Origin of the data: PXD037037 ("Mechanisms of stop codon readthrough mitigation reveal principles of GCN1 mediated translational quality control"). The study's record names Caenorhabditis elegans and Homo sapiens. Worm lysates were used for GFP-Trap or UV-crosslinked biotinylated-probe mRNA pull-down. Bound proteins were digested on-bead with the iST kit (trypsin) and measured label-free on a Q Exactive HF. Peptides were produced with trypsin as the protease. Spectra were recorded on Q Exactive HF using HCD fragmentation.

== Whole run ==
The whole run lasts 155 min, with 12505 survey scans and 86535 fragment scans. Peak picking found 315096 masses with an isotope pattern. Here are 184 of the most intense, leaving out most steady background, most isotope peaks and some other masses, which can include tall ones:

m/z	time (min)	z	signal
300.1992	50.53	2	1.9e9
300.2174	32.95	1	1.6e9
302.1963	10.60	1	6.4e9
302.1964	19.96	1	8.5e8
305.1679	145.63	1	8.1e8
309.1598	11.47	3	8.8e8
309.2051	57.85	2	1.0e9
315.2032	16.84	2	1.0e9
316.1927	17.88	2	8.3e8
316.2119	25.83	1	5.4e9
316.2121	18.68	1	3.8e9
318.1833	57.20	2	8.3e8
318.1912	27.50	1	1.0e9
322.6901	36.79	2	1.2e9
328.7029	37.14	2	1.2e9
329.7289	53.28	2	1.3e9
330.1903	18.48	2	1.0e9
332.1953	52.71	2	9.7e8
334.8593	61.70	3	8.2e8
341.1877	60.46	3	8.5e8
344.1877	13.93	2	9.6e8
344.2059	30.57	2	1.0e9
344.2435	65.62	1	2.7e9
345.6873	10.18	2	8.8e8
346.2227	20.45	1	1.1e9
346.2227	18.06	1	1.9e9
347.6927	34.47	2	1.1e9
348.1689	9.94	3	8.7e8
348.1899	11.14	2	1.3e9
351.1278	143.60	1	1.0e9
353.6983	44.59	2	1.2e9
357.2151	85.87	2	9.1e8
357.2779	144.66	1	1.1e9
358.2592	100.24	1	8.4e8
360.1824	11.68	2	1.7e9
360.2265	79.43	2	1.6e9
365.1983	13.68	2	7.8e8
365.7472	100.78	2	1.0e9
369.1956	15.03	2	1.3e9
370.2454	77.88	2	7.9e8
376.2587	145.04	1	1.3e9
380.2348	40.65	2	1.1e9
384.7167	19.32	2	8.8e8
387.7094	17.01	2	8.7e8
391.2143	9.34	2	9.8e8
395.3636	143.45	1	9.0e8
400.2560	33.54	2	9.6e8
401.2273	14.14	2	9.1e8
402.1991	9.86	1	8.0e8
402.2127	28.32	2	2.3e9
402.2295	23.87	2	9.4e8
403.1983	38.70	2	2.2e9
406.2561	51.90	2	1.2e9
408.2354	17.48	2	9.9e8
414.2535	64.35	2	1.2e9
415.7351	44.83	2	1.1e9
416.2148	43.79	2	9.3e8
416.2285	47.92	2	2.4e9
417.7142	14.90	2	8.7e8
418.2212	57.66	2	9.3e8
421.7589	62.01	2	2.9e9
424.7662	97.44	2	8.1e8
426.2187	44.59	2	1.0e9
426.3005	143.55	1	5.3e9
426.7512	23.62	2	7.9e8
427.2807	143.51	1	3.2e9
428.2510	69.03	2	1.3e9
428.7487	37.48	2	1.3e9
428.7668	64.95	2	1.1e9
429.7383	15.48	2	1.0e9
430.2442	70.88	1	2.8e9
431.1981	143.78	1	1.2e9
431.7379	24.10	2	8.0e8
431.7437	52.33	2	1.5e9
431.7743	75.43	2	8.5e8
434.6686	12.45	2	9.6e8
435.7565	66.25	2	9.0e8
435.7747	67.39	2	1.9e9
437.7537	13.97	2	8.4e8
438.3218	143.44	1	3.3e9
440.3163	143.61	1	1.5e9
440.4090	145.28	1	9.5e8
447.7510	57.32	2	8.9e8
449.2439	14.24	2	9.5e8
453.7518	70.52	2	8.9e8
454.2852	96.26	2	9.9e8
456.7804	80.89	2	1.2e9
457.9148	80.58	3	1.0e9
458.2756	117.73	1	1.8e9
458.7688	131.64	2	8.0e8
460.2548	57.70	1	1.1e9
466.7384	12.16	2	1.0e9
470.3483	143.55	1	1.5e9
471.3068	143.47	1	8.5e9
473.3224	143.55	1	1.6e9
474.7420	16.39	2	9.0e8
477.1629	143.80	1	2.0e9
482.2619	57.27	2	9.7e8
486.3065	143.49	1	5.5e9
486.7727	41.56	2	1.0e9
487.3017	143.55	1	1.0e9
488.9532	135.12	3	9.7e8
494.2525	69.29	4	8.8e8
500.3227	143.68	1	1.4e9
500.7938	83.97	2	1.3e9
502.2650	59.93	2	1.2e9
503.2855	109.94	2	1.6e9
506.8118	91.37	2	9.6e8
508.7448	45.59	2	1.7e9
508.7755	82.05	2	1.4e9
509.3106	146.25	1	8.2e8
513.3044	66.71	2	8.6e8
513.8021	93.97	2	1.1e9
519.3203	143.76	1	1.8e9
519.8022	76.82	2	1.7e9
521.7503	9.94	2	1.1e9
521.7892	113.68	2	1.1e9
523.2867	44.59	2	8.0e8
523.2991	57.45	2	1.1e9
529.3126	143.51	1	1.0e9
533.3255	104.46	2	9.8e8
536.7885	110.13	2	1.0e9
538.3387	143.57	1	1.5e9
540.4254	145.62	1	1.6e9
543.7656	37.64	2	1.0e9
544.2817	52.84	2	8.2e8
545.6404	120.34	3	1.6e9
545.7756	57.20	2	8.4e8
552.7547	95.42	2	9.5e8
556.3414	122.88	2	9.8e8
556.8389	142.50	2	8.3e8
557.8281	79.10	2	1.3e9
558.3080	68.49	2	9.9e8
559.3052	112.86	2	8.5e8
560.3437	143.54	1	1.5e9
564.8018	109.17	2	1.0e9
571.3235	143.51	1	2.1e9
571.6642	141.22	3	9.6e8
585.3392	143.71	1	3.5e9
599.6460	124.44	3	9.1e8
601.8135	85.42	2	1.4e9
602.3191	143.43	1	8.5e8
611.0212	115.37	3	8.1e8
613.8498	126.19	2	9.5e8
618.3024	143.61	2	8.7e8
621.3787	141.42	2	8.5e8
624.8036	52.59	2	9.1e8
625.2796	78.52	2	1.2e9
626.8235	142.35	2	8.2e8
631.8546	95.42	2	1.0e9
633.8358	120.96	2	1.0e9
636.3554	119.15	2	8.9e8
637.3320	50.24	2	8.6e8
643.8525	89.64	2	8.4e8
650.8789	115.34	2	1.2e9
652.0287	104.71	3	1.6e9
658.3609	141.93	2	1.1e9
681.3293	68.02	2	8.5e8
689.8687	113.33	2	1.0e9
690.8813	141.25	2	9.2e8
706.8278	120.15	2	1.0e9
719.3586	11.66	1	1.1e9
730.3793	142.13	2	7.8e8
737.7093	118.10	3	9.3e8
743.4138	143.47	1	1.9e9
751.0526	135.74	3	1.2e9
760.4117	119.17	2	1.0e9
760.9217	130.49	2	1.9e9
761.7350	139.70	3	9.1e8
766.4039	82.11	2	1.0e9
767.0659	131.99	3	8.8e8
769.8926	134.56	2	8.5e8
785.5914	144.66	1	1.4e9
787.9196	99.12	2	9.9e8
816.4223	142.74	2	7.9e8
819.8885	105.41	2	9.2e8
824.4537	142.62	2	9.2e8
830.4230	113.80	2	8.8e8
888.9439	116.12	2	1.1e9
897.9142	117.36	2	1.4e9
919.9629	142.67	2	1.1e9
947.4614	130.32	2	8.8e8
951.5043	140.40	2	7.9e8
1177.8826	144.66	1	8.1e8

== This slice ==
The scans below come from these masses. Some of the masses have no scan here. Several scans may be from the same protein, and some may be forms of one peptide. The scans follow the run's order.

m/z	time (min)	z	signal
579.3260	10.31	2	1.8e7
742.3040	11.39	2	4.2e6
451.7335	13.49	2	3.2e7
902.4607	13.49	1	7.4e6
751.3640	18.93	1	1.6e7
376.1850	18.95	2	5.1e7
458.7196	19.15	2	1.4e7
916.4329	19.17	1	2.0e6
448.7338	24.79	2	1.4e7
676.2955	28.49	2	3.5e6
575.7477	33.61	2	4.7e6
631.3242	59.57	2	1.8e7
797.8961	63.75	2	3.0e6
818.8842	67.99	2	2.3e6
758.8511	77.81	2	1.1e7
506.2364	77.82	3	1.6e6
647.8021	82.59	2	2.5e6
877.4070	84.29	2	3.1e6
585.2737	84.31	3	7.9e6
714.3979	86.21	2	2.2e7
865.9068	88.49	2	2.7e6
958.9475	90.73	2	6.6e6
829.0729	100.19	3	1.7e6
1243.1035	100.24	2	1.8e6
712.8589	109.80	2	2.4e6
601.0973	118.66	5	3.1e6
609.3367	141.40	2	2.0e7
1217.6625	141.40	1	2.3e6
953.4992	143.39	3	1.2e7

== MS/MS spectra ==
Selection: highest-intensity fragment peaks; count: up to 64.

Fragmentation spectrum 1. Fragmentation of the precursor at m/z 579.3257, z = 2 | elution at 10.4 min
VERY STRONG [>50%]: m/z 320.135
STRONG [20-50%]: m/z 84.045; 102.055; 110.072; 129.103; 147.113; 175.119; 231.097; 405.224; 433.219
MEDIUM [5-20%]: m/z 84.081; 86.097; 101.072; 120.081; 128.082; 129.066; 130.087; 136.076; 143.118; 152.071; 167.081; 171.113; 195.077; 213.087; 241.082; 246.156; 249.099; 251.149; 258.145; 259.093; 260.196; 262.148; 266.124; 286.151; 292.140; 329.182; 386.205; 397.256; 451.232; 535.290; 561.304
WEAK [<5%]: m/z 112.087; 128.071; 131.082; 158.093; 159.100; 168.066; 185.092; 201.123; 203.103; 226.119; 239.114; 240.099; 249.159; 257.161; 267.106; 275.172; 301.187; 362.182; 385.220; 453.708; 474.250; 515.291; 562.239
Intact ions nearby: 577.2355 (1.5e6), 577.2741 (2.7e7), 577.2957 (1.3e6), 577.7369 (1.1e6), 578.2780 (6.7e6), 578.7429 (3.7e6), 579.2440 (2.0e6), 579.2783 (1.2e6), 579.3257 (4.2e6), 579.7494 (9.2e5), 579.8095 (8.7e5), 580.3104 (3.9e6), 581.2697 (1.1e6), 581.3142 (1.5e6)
What each peak is: no ion series assigned
Possible identities: no reliable match

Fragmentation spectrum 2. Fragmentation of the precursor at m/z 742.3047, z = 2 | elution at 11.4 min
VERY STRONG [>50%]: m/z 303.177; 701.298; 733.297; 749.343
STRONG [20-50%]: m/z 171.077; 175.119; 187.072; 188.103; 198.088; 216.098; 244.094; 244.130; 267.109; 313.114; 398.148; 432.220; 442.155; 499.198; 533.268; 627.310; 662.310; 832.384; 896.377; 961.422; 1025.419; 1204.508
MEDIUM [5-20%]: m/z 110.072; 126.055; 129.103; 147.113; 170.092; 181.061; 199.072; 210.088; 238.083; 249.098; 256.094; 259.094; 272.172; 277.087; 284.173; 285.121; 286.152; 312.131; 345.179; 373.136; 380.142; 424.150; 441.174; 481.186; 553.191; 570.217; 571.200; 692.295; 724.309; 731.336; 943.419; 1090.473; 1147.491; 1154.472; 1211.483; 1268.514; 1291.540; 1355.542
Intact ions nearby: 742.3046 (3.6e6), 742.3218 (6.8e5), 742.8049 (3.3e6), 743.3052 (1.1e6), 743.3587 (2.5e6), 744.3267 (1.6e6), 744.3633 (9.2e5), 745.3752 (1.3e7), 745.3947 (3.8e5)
What each peak is: 175.119 [y1] | 303.177 [y2] | 432.220 [y3] | 533.268 [y4] | 662.310 [y5] | 749.343 [y6] | 896.377 [y7] | 1025.419 [y8] | 1154.472 [y9] | 1211.483 [y10] | 1268.514 [y11] | 1355.542 [y12] | 216.098 [b2] | 286.152 [y2-NH3] | 731.336 [y6-H2O] | 832.384 [y7-CH4SO] | 961.422 [y8-CH4SO] | 1147.491 [y10-CH4SO] | 1204.508 [y11-CH4SO] | 1291.540 [y12-CH4SO] | 198.088 [b2-H2O] | 199.072 [b2-NH3] | 256.094 [b3-NH3] | 312.131 [b4-H2O] | 313.114 [b4-NH3] | 441.174 [b5-H2O] | 442.155 [b5-NH3] | 570.217 [b6-H2O] | 571.200 [b6-NH3] | 188.103 [a2] | 733.297 [precursor-H2O^2+] | 187.072 [GE internal] | 244.094 [GGE internal] | 259.094 [EE internal] | 277.087 [EM[Oxidation] internal] | 373.136 [GGEE internal]
Possible identities:
  QSGGEEM[Oxidation]SETEQR, probability 0.99

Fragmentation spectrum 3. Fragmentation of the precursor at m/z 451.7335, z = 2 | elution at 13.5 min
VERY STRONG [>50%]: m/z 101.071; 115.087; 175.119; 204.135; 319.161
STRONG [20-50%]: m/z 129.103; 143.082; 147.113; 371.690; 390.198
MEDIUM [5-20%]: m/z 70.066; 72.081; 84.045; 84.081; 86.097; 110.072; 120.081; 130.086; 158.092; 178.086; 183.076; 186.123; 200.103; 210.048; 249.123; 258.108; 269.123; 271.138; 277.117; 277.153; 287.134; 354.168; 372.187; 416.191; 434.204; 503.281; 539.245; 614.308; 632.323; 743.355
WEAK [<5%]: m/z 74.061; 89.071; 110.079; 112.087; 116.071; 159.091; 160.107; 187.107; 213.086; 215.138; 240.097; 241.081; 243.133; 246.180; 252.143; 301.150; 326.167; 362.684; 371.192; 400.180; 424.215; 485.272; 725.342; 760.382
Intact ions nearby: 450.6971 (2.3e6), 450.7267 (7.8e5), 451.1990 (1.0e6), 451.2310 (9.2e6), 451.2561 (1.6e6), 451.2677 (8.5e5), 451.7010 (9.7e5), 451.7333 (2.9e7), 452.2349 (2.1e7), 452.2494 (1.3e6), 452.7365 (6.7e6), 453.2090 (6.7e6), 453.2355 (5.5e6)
What each peak is: 147.113 [y1] | 204.135 [y2] | 319.161 [y3] | 390.198 [y4] | 503.281 [y5] | 252.143 [y5^2+] | 632.323 [y6] | 760.382 [y7] | 143.082 [b2] | 271.138 [b3] | 400.180 [b4] | 129.103 [y1-H2O] | 130.086 [y1-NH3] | 186.123 [y2-H2O] | 187.107 [y2-NH3] | 301.150 [y3-H2O] | 614.308 [y6-H2O] | 743.355 [y7-NH3] | 371.690 [y7-H2O^2+] | 372.187 [y7-NH3^2+] | 115.087 [a2] | 200.103 [AQ internal] | 215.138 [EL-CO internal] | 240.097 [QE-H2O internal] | 243.133 [EL internal] | 258.108 [QE internal] | 371.192 [QEL internal] | 84.045 [imm E-H2O] | 84.081 [imm K-NH3] | 86.097 [imm L/I] | 101.071 [imm Q]
Possible identities:
  AAQELAN[Deamidated]GK, probability 0.99

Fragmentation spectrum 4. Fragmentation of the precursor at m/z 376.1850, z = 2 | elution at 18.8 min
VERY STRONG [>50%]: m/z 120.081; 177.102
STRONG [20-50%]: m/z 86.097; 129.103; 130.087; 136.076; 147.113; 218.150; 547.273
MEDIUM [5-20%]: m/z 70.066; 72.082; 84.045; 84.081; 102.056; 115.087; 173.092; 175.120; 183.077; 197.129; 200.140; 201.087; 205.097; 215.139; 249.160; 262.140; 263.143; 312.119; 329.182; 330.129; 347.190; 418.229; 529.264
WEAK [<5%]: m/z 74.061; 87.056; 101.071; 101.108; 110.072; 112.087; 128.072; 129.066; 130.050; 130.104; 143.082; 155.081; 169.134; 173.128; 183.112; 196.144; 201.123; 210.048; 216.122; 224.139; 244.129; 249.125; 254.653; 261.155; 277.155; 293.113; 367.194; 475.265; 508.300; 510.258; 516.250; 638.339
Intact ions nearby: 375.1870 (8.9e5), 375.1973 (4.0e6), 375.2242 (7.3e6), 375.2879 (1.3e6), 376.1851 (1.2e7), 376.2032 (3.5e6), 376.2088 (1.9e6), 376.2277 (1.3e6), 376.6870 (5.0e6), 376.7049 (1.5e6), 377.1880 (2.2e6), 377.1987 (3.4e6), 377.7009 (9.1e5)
What each peak is: 147.113 [y1] | 218.150 [y2] | 347.190 [y3] | 418.229 [y4] | 547.273 [y5] | 205.097 [b2] | 129.103 [y1-H2O] | 130.087 [y1-NH3] | 200.140 [y2-H2O] | 201.123 [y2-NH3] | 329.182 [y3-H2O] | 529.264 [y5-H2O] | 177.102 [a2] | 173.092 [EA-CO internal] | 183.077 [EA-H2O internal] | 201.087 [EA internal] | 312.119 [EAE-H2O internal] | 330.129 [EAE internal] | 84.045 [imm E-H2O] | 84.081 [imm K-NH3] | 101.108 [imm K] | 102.056 [imm E] | 120.081 [imm F] | 130.104 [y1-H2O 13C]
Possible identities:
  GFEAEAK, probability 0.90

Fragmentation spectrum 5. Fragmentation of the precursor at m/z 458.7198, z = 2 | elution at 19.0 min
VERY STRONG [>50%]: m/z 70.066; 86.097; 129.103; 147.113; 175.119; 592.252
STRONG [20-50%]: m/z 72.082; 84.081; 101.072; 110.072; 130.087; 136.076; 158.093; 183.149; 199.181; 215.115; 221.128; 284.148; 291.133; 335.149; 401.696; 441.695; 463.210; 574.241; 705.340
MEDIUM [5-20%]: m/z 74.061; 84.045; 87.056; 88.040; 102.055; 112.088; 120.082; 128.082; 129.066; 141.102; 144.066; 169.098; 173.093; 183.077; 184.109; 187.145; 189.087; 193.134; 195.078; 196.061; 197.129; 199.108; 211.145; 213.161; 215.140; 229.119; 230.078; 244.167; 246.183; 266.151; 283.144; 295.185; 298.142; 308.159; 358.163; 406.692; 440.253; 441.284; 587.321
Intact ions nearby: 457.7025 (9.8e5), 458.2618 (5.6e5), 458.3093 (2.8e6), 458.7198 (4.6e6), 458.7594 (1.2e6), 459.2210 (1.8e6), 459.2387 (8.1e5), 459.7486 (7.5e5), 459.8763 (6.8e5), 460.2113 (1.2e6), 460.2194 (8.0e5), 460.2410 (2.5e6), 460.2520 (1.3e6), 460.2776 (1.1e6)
What each peak is: 175.119 [y1] | 335.149 [y2] | 463.210 [y3] | 592.252 [y4] | 705.340 [y5] | 401.696 [y6^2+] | 158.093 [y1-NH3] | 574.241 [y4-H2O] | 195.078 [b2-NH3] | 308.159 [b3-NH3] | 87.056 [a1] | 184.109 [a2] | 70.066 [imm P] | 84.045 [imm E-H2O] | 86.097 [imm L/I] | 101.072 [imm Q] | 102.055 [imm E] | 112.088 [imm R-NH3]
Possible identities:
  NPIEQC[Carbamidomethyl]R, probability 0.99

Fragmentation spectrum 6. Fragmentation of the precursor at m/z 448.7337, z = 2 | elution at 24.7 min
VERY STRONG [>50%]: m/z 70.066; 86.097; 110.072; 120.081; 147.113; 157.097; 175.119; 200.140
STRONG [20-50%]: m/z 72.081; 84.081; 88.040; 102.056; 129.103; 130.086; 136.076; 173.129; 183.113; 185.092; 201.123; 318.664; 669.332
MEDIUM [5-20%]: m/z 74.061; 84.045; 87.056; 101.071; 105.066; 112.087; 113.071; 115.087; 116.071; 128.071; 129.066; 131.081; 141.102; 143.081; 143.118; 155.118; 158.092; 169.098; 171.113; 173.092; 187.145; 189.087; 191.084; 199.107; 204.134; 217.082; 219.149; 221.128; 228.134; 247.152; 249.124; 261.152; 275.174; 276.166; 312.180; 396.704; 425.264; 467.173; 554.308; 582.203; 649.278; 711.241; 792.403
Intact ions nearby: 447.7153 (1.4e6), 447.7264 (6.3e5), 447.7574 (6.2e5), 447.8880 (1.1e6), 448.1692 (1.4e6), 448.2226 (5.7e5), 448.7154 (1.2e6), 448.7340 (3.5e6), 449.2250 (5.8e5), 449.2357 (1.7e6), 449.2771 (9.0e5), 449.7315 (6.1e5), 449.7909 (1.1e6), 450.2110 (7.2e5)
What each peak is: 175.119 [y1] | 312.180 [y2] | 425.264 [y3] | 554.308 [y4] | 669.332 [y5] | 228.134 [b2] | 158.092 [y1-NH3] | 87.056 [a1] | 200.140 [a2] | 84.045 [imm E-H2O] | 86.097 [imm L/I] | 88.040 [imm D] | 102.056 [imm E] | 110.072 [imm H] | 112.087 [imm R-NH3]
Possible identities:
  NLDEIHR, probability 0.98

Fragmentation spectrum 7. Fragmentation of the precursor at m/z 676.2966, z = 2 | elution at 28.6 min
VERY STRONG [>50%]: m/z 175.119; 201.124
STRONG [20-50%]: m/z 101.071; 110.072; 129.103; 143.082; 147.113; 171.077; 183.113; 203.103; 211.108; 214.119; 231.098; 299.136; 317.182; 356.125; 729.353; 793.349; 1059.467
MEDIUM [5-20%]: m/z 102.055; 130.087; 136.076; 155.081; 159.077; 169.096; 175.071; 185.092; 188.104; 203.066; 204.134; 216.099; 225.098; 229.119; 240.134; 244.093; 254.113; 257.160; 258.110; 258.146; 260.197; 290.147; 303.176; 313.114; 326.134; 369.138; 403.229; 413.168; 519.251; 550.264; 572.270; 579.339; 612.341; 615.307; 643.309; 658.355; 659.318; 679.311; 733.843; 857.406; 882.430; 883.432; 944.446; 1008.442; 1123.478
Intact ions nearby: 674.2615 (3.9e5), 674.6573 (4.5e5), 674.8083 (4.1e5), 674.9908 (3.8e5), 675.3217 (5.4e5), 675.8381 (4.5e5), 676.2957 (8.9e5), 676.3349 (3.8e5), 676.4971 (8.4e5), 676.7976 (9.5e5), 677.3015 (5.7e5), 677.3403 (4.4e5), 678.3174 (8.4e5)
What each peak is: 175.119 [y1] | 290.147 [y2] | 403.229 [y3] | 550.264 [y4] | 679.311 [y5] | 793.349 [y6] | 1008.442 [y8] | 1123.478 [y9] | 229.119 [b2] | 615.307 [y5-CH4SO] | 729.353 [y6-CH4SO] | 944.446 [y8-CH4SO] | 1059.467 [y9-CH4SO] | 211.108 [b2-H2O] | 326.134 [b3-H2O] | 413.168 [b4-H2O] | 102.055 [a1] | 201.124 [a2] | 101.071 [imm Q]
Possible identities:
  EVDSQNEM[Oxidation]LDR, probability 0.99

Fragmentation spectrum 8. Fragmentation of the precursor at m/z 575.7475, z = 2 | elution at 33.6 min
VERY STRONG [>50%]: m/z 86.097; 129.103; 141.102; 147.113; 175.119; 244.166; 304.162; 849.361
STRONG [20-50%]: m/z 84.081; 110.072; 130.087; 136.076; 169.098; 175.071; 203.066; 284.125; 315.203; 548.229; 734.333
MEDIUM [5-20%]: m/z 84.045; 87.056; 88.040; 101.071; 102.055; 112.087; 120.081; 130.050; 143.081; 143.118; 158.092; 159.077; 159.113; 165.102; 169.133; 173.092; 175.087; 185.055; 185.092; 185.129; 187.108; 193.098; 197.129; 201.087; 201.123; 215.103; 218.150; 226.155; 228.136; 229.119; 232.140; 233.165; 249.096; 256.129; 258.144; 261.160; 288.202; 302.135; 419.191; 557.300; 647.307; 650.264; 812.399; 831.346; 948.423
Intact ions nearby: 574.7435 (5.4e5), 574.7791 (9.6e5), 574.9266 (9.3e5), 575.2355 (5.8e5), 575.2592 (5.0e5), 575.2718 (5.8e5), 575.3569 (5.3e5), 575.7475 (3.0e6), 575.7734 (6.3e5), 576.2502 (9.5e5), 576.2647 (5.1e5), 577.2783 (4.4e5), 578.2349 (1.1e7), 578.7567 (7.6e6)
What each peak is: 175.119 [y1] | 304.162 [y2] | 419.191 [y3] | 548.229 [y4] | 647.307 [y5] | 734.333 [y6] | 849.361 [y7] | 948.423 [y8] | 203.066 [b2] | 302.135 [b3] | 158.092 [y1-NH3] | 831.346 [y7-H2O] | 185.055 [b2-H2O] | 284.125 [b3-H2O] | 88.040 [a1] | 175.071 [a2] | 84.045 [imm E-H2O] | 102.055 [imm E] | 112.087 [imm R-NH3]
Possible identities:
  DSVDSVEDER, probability 0.99

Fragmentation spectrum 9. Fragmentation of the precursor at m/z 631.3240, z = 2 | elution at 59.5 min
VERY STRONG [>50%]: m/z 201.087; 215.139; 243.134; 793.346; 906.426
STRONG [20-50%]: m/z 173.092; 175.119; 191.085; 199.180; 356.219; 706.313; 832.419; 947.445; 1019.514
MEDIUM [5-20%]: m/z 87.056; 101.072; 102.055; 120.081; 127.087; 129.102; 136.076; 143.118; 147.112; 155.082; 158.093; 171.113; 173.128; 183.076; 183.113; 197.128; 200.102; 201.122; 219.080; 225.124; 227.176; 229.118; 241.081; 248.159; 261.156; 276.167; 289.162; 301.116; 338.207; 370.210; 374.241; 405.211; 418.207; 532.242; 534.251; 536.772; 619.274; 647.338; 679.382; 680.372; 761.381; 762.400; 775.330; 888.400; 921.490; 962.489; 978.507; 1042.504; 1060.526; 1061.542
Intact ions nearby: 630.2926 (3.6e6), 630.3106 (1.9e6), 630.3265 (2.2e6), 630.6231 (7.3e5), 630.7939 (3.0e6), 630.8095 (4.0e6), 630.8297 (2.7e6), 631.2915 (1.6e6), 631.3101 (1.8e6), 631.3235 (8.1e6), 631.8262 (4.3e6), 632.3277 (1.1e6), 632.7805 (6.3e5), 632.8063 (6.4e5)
What each peak is: 175.119 [y1] | 289.162 [y2] | 418.207 [y3] | 532.242 [y4] | 619.274 [y5] | 706.313 [y6] | 793.346 [y7] | 906.426 [y8] | 1019.514 [y9] | 243.134 [b2] | 356.219 [b3] | 158.093 [y1-NH3] | 775.330 [y7-H2O] | 225.124 [b2-H2O] | 338.207 [b3-H2O] | 102.055 [a1] | 215.139 [a2] | 173.128 [LS-CO internal] | 183.113 [LS-H2O internal] | 199.180 [LL-CO internal] | 201.122 [LS internal] | 227.176 [LL internal] | 87.056 [imm N]
Possible identities:
  ELLLSSSNENR, probability 0.99
Another precursor seems to contribute: AEIDANIEETR (2+), giving 201.087 [b2] | 276.167 [y2] | 405.211 [y3] | 534.251 [y4] | 647.338 [y5] | 761.381 [y6] | 832.419 [y7] | 947.445 [y8] | 1060.526 [y9]

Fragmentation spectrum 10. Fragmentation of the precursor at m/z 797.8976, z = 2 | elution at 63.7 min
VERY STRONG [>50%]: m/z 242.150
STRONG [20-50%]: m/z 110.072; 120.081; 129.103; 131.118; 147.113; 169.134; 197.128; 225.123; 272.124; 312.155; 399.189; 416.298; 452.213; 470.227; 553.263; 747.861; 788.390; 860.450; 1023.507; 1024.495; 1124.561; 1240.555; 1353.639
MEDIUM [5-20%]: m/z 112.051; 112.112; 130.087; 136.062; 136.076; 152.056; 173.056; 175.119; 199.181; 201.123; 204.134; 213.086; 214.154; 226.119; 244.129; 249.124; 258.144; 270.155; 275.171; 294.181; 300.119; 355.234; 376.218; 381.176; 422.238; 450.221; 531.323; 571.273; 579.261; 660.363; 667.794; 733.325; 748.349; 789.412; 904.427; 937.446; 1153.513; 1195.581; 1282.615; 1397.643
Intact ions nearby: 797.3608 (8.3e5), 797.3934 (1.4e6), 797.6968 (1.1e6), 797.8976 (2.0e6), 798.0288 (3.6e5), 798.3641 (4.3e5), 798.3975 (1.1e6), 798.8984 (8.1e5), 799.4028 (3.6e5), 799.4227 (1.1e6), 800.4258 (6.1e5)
What each peak is: 147.113 [y1] | 450.221 [y4] | 579.261 [y5] | 937.446 [y9] | 1153.513 [y11] | 1240.555 [y12] | 1353.639 [y13] | 242.150 [b2] | 355.234 [b3] | 129.103 [y1-H2O] | 130.087 [y1-NH3] | 258.144 [y2-H2O] | 225.123 [b2-NH3] | 214.154 [a2]
Possible identities:
  IQISESGSTIESSEK, probability 0.99

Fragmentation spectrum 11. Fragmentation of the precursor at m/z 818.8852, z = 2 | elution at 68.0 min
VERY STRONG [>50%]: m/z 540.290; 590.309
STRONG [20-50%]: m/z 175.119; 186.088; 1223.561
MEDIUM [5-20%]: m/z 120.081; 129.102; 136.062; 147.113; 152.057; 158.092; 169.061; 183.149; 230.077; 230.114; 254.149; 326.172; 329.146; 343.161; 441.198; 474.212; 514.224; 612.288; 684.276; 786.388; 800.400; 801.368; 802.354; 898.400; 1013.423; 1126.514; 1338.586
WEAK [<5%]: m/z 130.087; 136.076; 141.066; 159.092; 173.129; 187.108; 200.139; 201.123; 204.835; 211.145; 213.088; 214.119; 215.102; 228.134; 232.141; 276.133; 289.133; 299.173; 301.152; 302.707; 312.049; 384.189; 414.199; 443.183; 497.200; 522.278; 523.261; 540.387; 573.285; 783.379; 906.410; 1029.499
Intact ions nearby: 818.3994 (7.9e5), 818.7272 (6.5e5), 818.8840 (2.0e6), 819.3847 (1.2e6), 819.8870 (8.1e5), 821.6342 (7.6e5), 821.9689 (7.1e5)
What each peak is: 175.119 [y1] | 232.141 [y2] | 540.290 [y5] | 783.379 [y7] | 898.400 [y8] | 1013.423 [y9] | 1126.514 [y10] | 1223.561 [y11] | 612.288 [y11^2+] | 1338.586 [y12] | 186.088 [b2] | 299.173 [b3] | 414.199 [b4] | 523.261 [y5-NH3] | 441.198 [y8-NH3^2+] | 169.061 [b2-NH3] | 158.092 [a2] | 183.149 [PI-CO internal] | 200.139 [NI-CO internal] | 211.145 [PI internal] | 213.088 [DP internal] | 228.134 [NI internal] | 326.172 [IDP internal] | 343.161 [NID internal]
Possible identities:
  ANIDPIDDQDPPNGR, probability 0.99

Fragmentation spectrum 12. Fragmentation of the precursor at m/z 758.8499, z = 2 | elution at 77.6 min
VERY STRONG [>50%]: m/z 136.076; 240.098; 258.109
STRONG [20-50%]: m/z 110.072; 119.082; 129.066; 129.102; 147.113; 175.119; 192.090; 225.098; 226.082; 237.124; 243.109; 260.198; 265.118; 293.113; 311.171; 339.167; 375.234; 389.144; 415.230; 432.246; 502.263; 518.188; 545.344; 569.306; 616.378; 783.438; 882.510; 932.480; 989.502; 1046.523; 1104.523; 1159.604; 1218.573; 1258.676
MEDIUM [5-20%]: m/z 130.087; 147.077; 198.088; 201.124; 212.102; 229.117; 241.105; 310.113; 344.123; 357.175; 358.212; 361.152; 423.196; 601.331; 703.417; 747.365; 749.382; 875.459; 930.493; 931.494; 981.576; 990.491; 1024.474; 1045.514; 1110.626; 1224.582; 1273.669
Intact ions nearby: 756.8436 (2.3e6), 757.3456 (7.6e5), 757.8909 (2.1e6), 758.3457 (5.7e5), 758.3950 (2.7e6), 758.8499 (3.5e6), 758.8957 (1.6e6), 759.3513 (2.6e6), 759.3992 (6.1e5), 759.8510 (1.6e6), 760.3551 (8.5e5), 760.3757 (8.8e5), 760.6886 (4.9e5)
What each peak is: 175.119 [y1] | 747.365 [y6] | 1024.474 [y8] | 1224.582 [y10] | 293.113 [b2] | 265.118 [a2] | 136.076 [imm Y]
Possible identities:
  YESLNYEISENR, probability 0.90
Another precursor seems to contribute: EQVLDTEVVSGPNK (2+), giving 147.113 [y1] | 258.109 [b2] | 357.175 [b3] | 358.212 [y3] | 415.230 [y4] | 502.263 [y5] | 601.331 [y6] | 930.493 [y9] | 1045.514 [y10]

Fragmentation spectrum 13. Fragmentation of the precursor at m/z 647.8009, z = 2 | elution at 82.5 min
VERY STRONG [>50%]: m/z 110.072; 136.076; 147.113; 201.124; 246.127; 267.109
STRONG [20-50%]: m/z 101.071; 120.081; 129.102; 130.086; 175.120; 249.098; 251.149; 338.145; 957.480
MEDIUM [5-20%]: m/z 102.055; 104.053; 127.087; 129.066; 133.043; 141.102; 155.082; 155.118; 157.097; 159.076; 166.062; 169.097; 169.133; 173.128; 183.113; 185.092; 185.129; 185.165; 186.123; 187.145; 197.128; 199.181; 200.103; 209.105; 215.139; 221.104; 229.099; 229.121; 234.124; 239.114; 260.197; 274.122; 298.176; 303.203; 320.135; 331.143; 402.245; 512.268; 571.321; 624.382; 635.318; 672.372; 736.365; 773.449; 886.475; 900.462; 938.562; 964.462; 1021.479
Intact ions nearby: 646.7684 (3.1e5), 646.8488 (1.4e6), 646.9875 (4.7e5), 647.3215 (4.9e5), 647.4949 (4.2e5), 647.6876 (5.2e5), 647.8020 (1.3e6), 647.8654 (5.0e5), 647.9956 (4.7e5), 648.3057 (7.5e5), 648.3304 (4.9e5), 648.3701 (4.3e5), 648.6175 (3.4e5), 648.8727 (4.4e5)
What each peak is: 175.120 [y1] | 635.318 [y5] | 736.365 [y6] | 964.462 [y8] | 1021.479 [y9] | 274.122 [b2] | 331.143 [b3] | 571.321 [y5-CH4SO] | 672.372 [y6-CH4SO] | 900.462 [y8-CH4SO] | 957.480 [y9-CH4SO] | 133.043 [a1] | 246.127 [a2] | 102.055 [imm E] | 104.053 [imm M]
Possible identities:
  C[Carbamidomethyl]LGPMTAEIM[Oxidation]R, probability 0.98

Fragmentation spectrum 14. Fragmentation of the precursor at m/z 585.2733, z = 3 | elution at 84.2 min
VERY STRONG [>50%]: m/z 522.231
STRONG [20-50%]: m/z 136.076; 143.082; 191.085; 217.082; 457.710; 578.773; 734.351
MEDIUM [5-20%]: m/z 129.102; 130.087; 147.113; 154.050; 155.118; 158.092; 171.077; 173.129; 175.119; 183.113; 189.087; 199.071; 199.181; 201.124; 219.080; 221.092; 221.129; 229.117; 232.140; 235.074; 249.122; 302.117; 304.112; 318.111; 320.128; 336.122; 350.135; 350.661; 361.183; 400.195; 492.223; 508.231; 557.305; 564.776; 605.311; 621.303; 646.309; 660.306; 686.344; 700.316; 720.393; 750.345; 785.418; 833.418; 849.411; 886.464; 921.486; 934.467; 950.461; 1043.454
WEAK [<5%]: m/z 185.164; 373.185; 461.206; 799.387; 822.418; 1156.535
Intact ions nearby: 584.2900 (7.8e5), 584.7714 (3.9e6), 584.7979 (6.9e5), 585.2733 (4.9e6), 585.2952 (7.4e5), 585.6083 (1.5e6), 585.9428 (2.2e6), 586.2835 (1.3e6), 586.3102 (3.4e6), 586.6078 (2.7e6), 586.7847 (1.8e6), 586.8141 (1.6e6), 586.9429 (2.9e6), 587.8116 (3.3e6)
What each peak is: 400.195 [b3] | 700.316 [b5] | 350.661 [b5^2+] | 799.387 [b6] | 457.710 [b7^2+] | 1043.454 [b8] | 522.231 [b8^2+] | 1156.535 [b9] | 578.773 [b9^2+] | 660.306 [b10^2+] | 217.082 [y2-H2O] | 304.112 [y3-H2O] | 136.076 [imm Y]
Possible identities:
  NREYHVDELYISES, probability 0.99
Another precursor seems to contribute: SM[Oxidation]TVEIMEGR (2+), giving 175.119 [y1] | 232.140 [y2] | 235.074 [b2] | 336.122 [b3] | 361.183 [y3] | 492.223 [y4] | 605.311 [y5] | 734.351 [y6] | 833.418 [y7] | 934.467 [y8]

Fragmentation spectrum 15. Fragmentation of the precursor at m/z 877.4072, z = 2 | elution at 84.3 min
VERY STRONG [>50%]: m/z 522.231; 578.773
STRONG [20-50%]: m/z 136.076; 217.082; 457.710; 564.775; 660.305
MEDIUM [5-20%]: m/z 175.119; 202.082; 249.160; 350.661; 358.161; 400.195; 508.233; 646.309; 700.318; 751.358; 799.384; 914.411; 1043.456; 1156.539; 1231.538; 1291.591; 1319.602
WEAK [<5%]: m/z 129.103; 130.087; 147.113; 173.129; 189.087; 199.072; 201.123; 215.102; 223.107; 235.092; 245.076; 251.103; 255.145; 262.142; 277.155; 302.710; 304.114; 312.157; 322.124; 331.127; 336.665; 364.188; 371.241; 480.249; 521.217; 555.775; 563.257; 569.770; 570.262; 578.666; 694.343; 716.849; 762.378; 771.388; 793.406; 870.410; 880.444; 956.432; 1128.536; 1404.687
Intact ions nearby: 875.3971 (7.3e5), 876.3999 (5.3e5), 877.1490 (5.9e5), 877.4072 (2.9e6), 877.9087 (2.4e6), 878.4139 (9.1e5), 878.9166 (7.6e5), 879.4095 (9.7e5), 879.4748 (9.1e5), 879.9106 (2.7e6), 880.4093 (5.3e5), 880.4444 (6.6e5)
The same neutral mass as scan 14, in a different charge state and at about the same time. The peaks in common include that scan's b5, b6, b7^2+, b8, b8^2+, b9, b9^2+ and b10^2+.
What each peak is: 235.092 [y2] | 322.124 [y3] | 400.195 [b3] | 563.257 [b4] | 700.318 [b5] | 799.384 [b6] | 914.411 [b7] | 457.710 [b7^2+] | 1043.456 [b8] | 522.231 [b8^2+] | 1156.539 [b9] | 578.773 [b9^2+] | 1319.602 [b10] | 660.305 [b10^2+] | 716.849 [b11^2+] | 217.082 [y2-H2O] | 304.114 [y3-H2O] | 569.770 [b9-H2O^2+] | 570.262 [b9-NH3^2+] | 751.358 [b12-H2O^2+] | 771.388 [a6] | 173.129 [IS-CO internal] | 201.123 [IS internal] | 215.102 [VD internal] | 245.076 [DE internal] | 249.160 [LY-CO internal] | 277.155 [LY internal] | 358.161 [DEL internal] | 364.188 [YIS internal] | 136.076 [imm Y]
Possible identities:
  NREYHVDELYISES, probability 0.99

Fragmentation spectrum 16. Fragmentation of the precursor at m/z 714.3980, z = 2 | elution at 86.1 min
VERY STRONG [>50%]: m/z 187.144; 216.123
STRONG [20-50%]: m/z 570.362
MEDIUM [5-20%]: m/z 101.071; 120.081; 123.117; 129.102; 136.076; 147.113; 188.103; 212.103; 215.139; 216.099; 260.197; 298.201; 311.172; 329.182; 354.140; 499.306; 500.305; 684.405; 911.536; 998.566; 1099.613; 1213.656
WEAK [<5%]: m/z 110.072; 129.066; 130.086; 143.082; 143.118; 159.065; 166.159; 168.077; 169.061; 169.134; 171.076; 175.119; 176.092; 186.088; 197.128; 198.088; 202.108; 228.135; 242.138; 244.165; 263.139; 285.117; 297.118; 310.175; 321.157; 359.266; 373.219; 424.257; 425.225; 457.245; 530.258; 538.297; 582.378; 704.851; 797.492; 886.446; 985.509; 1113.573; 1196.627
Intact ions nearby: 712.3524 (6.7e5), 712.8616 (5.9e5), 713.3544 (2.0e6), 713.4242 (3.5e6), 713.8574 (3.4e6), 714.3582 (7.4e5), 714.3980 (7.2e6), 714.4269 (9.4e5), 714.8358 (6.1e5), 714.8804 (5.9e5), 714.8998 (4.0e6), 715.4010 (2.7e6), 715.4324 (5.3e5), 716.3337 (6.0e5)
What each peak is: 147.113 [y1] | 260.197 [y2] | 359.266 [y3] | 570.362 [y5] | 684.405 [y6] | 797.492 [y7] | 911.536 [y8] | 998.566 [y9] | 1099.613 [y10] | 1213.656 [y11] | 215.139 [b2] | 329.182 [b3] | 129.102 [y1-H2O] | 130.086 [y1-NH3] | 1196.627 [y11-NH3] | 197.128 [b2-H2O] | 311.172 [b3-H2O] | 187.144 [a2] | 424.257 [PNVI internal]
Possible identities:
  TLNTSNINPNVIK, probability 0.99

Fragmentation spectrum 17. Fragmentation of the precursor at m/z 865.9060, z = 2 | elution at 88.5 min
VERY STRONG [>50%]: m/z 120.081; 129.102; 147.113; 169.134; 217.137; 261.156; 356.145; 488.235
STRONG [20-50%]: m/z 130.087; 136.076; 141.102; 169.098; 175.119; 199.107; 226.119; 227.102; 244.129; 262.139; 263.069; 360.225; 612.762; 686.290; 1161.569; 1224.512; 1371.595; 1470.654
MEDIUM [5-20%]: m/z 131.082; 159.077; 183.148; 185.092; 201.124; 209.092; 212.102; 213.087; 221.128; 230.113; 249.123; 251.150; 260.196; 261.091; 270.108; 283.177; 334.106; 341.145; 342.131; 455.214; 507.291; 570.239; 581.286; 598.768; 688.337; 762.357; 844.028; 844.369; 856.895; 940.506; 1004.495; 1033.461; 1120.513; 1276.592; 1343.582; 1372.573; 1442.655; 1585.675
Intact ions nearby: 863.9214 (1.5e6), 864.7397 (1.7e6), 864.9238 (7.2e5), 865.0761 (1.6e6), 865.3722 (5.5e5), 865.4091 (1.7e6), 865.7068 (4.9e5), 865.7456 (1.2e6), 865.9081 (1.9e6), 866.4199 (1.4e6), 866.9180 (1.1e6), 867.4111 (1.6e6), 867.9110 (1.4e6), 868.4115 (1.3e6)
What each peak is: no ion series assigned
Possible identities: unidentified

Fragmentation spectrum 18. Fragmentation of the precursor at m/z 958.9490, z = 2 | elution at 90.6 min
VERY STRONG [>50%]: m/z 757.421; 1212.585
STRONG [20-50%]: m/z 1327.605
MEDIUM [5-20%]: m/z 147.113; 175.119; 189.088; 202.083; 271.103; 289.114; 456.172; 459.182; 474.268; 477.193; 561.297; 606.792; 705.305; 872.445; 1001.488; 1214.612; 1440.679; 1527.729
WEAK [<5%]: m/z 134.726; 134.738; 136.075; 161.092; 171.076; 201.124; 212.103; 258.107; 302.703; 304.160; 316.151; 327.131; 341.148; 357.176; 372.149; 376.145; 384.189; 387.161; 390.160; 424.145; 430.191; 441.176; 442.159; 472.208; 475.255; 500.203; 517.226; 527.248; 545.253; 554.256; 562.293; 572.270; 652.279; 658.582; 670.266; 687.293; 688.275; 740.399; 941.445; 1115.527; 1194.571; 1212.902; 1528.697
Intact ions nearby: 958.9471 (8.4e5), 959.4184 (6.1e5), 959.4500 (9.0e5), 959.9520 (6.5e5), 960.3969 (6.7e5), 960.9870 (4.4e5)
What each peak is: 175.119 [y1] | 304.160 [y2] | 474.268 [y4] | 561.297 [y5] | 757.421 [y7] | 872.445 [y8] | 1001.488 [y9] | 1115.527 [y10] | 1212.585 [y11] | 606.792 [y11^2+] | 1327.605 [y12] | 1440.679 [y13] | 1527.729 [y14] | 189.088 [b2] | 390.160 [b4] | 477.193 [b5] | 705.305 [b7] | 740.399 [y7-NH3] | 1194.571 [y11-H2O] | 171.076 [b2-H2O] | 258.107 [b3-H2O] | 372.149 [b4-H2O] | 459.182 [b5-H2O] | 572.270 [b6-H2O] | 687.293 [b7-H2O] | 688.275 [b7-NH3] | 161.092 [a2] | 201.124 [SL internal] | 202.083 [SN internal] | 212.103 [PN internal] | 271.103 [SSN-H2O internal] | 289.114 [SSN internal] | 316.151 [SLD internal] | 327.131 [DPN internal] | 341.148 [PNE internal] | 376.145 [SSNS internal] | 430.191 [NSLD internal] | 456.172 [DPNE internal]
Possible identities:
  TSSNSLDPNEDPVSGLER, probability 0.99

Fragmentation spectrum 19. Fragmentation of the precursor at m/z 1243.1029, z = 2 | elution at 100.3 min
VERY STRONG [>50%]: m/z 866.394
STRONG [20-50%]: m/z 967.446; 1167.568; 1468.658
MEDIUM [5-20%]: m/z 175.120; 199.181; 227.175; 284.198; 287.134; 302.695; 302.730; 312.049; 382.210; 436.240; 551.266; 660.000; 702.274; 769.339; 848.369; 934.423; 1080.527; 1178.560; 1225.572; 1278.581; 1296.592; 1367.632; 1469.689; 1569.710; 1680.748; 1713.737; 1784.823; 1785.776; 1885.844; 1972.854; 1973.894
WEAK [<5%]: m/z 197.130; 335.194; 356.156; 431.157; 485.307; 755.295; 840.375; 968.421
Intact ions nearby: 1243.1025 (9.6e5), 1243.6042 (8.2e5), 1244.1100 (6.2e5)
What each peak is: 335.194 [y3] | 436.240 [y4] | 551.266 [y5] | 769.339 [y7] | 866.394 [y8] | 967.446 [y9] | 1080.527 [y10] | 1167.568 [y11] | 1296.592 [y12] | 1367.632 [y13] | 1468.658 [y14] | 1569.710 [y15] | 1784.823 [y17] | 1885.844 [y18] | 227.175 [b2] | 284.198 [b3] | 848.369 [y8-H2O] | 1278.581 [y12-H2O] | 1680.748 [y16-NH3] | 934.423 [y18-H2O^2+] | 199.181 [a2] | 287.134 [GTGA internal] | 431.157 [PSMD internal]
Possible identities:
  ILGTGASTSQTTAESLTPSMDTSTK, probability 0.99

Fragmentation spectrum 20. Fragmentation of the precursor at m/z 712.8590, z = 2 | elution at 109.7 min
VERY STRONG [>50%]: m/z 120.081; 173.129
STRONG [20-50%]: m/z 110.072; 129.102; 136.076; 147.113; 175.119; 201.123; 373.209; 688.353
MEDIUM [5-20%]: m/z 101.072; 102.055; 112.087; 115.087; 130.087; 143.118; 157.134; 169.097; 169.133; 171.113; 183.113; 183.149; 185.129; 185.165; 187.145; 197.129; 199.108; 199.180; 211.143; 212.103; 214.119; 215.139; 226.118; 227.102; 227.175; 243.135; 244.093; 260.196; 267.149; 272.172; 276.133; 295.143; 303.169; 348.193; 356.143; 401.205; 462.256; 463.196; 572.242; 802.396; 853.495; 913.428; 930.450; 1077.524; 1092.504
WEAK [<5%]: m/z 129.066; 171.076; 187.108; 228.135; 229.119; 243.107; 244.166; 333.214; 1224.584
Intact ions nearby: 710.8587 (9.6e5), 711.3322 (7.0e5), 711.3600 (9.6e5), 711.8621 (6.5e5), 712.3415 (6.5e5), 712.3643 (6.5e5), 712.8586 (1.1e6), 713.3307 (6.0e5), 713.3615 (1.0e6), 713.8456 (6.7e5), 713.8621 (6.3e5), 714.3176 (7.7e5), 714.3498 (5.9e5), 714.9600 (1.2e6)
What each peak is: 147.113 [y1] | 333.214 [y3] | 462.256 [y4] | 688.353 [y6] | 802.396 [y7] | 930.450 [y8] | 1077.524 [y9] | 1224.584 [y10] | 201.123 [b2] | 348.193 [b3] | 1092.504 [b9] | 129.102 [y1-H2O] | 130.087 [y1-NH3] | 913.428 [y8-NH3] | 183.113 [b2-H2O] | 173.129 [a2] | 169.097 [SV-H2O internal] | 187.108 [SV internal] | 199.108 [PE-CO internal] | 212.103 [NP internal] | 227.102 [PE internal] | 243.107 [QN internal] | 267.149 [FF-CO internal] | 276.133 [FQ internal] | 295.143 [FF internal] | 101.072 [imm Q] | 102.055 [imm E] | 120.081 [imm F]
Possible identities:
  SLFFQNPEESVK, probability 0.99

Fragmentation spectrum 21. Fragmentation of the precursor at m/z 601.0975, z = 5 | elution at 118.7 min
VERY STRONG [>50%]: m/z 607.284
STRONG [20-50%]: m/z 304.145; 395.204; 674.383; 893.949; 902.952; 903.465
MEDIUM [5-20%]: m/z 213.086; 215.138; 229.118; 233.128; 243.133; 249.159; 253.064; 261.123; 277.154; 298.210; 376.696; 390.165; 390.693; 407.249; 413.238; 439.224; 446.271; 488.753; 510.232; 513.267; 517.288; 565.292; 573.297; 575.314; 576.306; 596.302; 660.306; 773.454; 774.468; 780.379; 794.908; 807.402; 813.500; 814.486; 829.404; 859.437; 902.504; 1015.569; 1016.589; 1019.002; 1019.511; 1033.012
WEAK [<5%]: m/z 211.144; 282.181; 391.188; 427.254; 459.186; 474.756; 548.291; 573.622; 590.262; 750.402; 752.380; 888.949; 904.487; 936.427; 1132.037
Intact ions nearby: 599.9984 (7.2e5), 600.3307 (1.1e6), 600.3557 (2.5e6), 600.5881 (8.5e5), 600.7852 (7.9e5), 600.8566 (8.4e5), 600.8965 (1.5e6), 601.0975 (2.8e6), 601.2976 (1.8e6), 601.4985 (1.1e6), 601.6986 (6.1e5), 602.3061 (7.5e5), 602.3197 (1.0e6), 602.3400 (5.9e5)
What each peak is: 395.204 [y3] | 510.232 [y4] | 607.284 [y5] | 304.145 [y5^2+] | 807.402 [y7] | 780.379 [b7] | 390.693 [b7^2+] | 488.753 [b9^2+] | 794.908 [b14^2+] | 859.437 [b15^2+] | 573.297 [b15^3+] | 902.952 [b16^2+] | 1033.012 [b18^2+] | 590.262 [y5-NH3] | 893.949 [b16-H2O^2+] | 1132.037 [b20-H2O^2+] | 752.380 [a7] | 211.144 [LP internal] | 213.086 [PD internal] | 215.138 [TL internal] | 233.128 [PY-CO internal] | 243.133 [IE internal] | 261.123 [PY internal] | 390.165 [PYE internal]
Possible identities:
  STLHHGFPVVDRIEESPYESLPDYGR selected as M+1, probability 0.90

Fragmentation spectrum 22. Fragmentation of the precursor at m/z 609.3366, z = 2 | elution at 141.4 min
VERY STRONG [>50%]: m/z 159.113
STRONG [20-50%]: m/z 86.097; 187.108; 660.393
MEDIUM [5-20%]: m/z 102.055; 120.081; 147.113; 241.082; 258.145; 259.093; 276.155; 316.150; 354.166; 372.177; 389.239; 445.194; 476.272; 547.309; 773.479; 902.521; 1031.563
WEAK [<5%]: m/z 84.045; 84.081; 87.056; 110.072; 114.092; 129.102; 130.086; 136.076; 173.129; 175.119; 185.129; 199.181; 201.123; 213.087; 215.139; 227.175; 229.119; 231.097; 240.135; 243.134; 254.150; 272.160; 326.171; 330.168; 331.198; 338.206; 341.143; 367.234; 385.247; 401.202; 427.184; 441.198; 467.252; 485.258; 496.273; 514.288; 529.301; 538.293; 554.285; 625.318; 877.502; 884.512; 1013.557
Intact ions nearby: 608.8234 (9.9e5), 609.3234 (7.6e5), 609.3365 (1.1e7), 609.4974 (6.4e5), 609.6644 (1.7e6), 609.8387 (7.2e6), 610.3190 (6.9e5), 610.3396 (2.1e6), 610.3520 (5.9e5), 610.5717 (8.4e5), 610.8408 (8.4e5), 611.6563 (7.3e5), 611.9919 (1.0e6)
What each peak is: 147.113 [y1] | 276.155 [y2] | 389.239 [y3] | 476.272 [y4] | 547.309 [y5] | 660.393 [y6] | 773.479 [y7] | 902.521 [y8] | 1031.563 [y9] | 187.108 [b2] | 316.150 [b3] | 445.194 [b4] | 129.102 [y1-H2O] | 130.086 [y1-NH3] | 258.145 [y2-H2O] | 529.301 [y5-H2O] | 884.512 [y8-H2O] | 1013.557 [y9-H2O] | 427.184 [b4-H2O] | 159.113 [a2] | 173.129 [SL-CO internal] | 185.129 [LA internal] | 199.181 [IL-CO internal] | 201.123 [SL internal] | 215.139 [EI-CO internal] | 227.175 [IL internal] | 229.119 [VE internal] | 231.097 [EE-CO internal] | 241.082 [EE-H2O internal] | 243.134 [EI internal] | 254.150 [LAS-H2O internal] | 259.093 [EE internal] | 272.160 [LAS internal] | 330.168 [SLE internal] | 354.166 [EEI-H2O internal] | 372.177 [EEI internal] | 385.247 [ILAS internal] | 401.202 [ASLE internal] | 485.258 [EEIL internal] | 84.045 [imm E-H2O] | 84.081 [imm K-NH3] | 86.097 [imm L/I] | 102.055 [imm E]
Possible identities:
  SVEEILASLEK, probability 0.99

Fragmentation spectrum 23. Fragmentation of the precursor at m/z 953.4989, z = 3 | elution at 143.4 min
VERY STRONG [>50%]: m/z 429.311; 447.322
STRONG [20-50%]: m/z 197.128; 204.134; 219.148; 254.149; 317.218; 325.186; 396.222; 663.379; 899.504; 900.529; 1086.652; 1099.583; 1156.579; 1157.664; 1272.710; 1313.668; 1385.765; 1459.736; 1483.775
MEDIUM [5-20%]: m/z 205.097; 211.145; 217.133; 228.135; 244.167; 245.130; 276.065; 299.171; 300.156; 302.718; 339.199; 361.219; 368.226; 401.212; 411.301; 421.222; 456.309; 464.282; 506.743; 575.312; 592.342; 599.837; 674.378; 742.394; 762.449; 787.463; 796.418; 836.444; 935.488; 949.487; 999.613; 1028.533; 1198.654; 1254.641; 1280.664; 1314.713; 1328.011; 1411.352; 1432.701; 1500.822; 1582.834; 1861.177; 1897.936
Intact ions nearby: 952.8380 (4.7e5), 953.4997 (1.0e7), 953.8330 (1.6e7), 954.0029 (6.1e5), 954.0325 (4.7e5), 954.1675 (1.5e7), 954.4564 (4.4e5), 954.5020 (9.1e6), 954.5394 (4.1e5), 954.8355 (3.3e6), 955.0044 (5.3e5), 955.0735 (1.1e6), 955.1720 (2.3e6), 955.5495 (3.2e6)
What each peak is: 204.134 [y2] | 317.218 [y3] | 464.282 [y4] | 592.342 [y5] | 663.379 [y6] | 762.449 [y7] | 899.504 [y8] | 1028.533 [y9] | 1099.583 [y10] | 1198.654 [y11] | 599.837 [y11^2+] | 1313.668 [y12] | 1483.775 [y14] | 742.394 [y14^2+] | 1582.834 [y15] | 1897.936 [y18] | 949.487 [y18^2+] | 836.444 [y25^3+] | 205.097 [b2] | 1432.701 [b15] | 575.312 [y5-NH3] | 228.135 [VGA internal] | 254.149 [PVG internal] | 299.171 [VAQ internal] | 300.156 [LAD internal] | 325.186 [PVGA internal] | 396.222 [PVGAA internal]
Possible identities:
  FGFPVGAATLADEVGLDVAEHVAQFLGK, probability 0.99
Another precursor seems to contribute: FVC[Carbamidomethyl]DLDASVLLVVDSVR (2+), giving 361.219 [y3] | 674.378 [y6] | 787.463 [y7] | 999.613 [y9] | 1086.652 [y10] | 1272.710 [y12] | 1500.822 [y14]

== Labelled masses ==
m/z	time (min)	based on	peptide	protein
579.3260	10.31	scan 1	unassigned	-
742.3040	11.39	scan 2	QSGGEEM[Oxidation]SETEQR	Acetyl-CoA hydrolase (Q09657)
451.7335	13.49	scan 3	AAQELAN[Deamidated]GK	ech-1.2
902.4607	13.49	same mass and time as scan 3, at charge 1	AAQELAN[Deamidated]GK	ech-1.2
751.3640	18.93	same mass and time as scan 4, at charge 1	GFEAEAK	ech-1.2
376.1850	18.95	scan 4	GFEAEAK	ech-1.2
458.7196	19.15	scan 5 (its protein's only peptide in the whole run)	NPIEQC[Carbamidomethyl]R	cni-1 (rests on one peptide)
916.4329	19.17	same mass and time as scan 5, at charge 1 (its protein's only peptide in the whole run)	NPIEQC[Carbamidomethyl]R	cni-1 (rests on one peptide)
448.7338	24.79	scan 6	NLDEIHR	snap-29 (or a close relative)
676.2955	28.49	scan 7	EVDSQNEM[Oxidation]LDR	snap-29
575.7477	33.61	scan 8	DSVDSVEDER	mcm-2
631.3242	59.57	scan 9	ELLLSSSNENR	gos-28
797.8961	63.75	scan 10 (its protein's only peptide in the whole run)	IQISESGSTIESSEK	UNC93-like protein MFSD11 (Q19932) (rests on one peptide)
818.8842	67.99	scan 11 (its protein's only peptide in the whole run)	ANIDPIDDQDPPNGR	BTB domain-containing protein (Q21899) (rests on one peptide)
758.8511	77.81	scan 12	YESLNYEISENR	clh-6
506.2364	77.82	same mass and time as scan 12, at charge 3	YESLNYEISENR	clh-6
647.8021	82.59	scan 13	C[Carbamidomethyl]LGPMTAEIM[Oxidation]R	ech-1.2
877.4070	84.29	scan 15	NREYHVDELYISES	clh-6
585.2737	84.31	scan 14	NREYHVDELYISES	clh-6
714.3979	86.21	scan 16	TLNTSNINPNVIK	C32F10.8
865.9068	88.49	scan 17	unassigned	-
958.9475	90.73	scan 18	TSSNSLDPNEDPVSGLER	clh-6
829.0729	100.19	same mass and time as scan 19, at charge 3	ILGTGASTSQTTAESLTPSMDTSTK	snap-29
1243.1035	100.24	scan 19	ILGTGASTSQTTAESLTPSMDTSTK	snap-29
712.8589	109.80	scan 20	SLFFQNPEESVK	clh-6
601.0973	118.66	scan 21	STLHHGFPVVDRIEESPYESLPDYGR selected as M+1	clh-6
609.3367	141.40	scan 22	SVEEILASLEK	hach-1
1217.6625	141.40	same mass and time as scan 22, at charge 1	SVEEILASLEK	hach-1
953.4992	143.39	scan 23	FGFPVGAATLADEVGLDVAEHVAQFLGK	ech-1.2

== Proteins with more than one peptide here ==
- Scans 3, 4, 13 and 23: 4 peptides of Trifunctional enzyme subunit alpha, mitochondrial (ech-1.2, Q9GYT0). These scans cover residues 265-273, 337-343, 567-577 and 595-622 of its 781 residues.
- Scans 6, 7 and 19: 3 peptides of Soluble NSF attachment protein 29 (snap-29, P83351). These scans cover residues 88-94, 209-219 and 241-265 of its 277 residues. 1 of the peptides could also come from a close relative.
- Scans 12, 14, 15, 18, 20 and 21: 5 peptides of Chloride channel protein (clh-6, G5EC75). These scans cover residues 9-26, 69-80, 448-459, 637-662 and 783-796 of its 796 residues.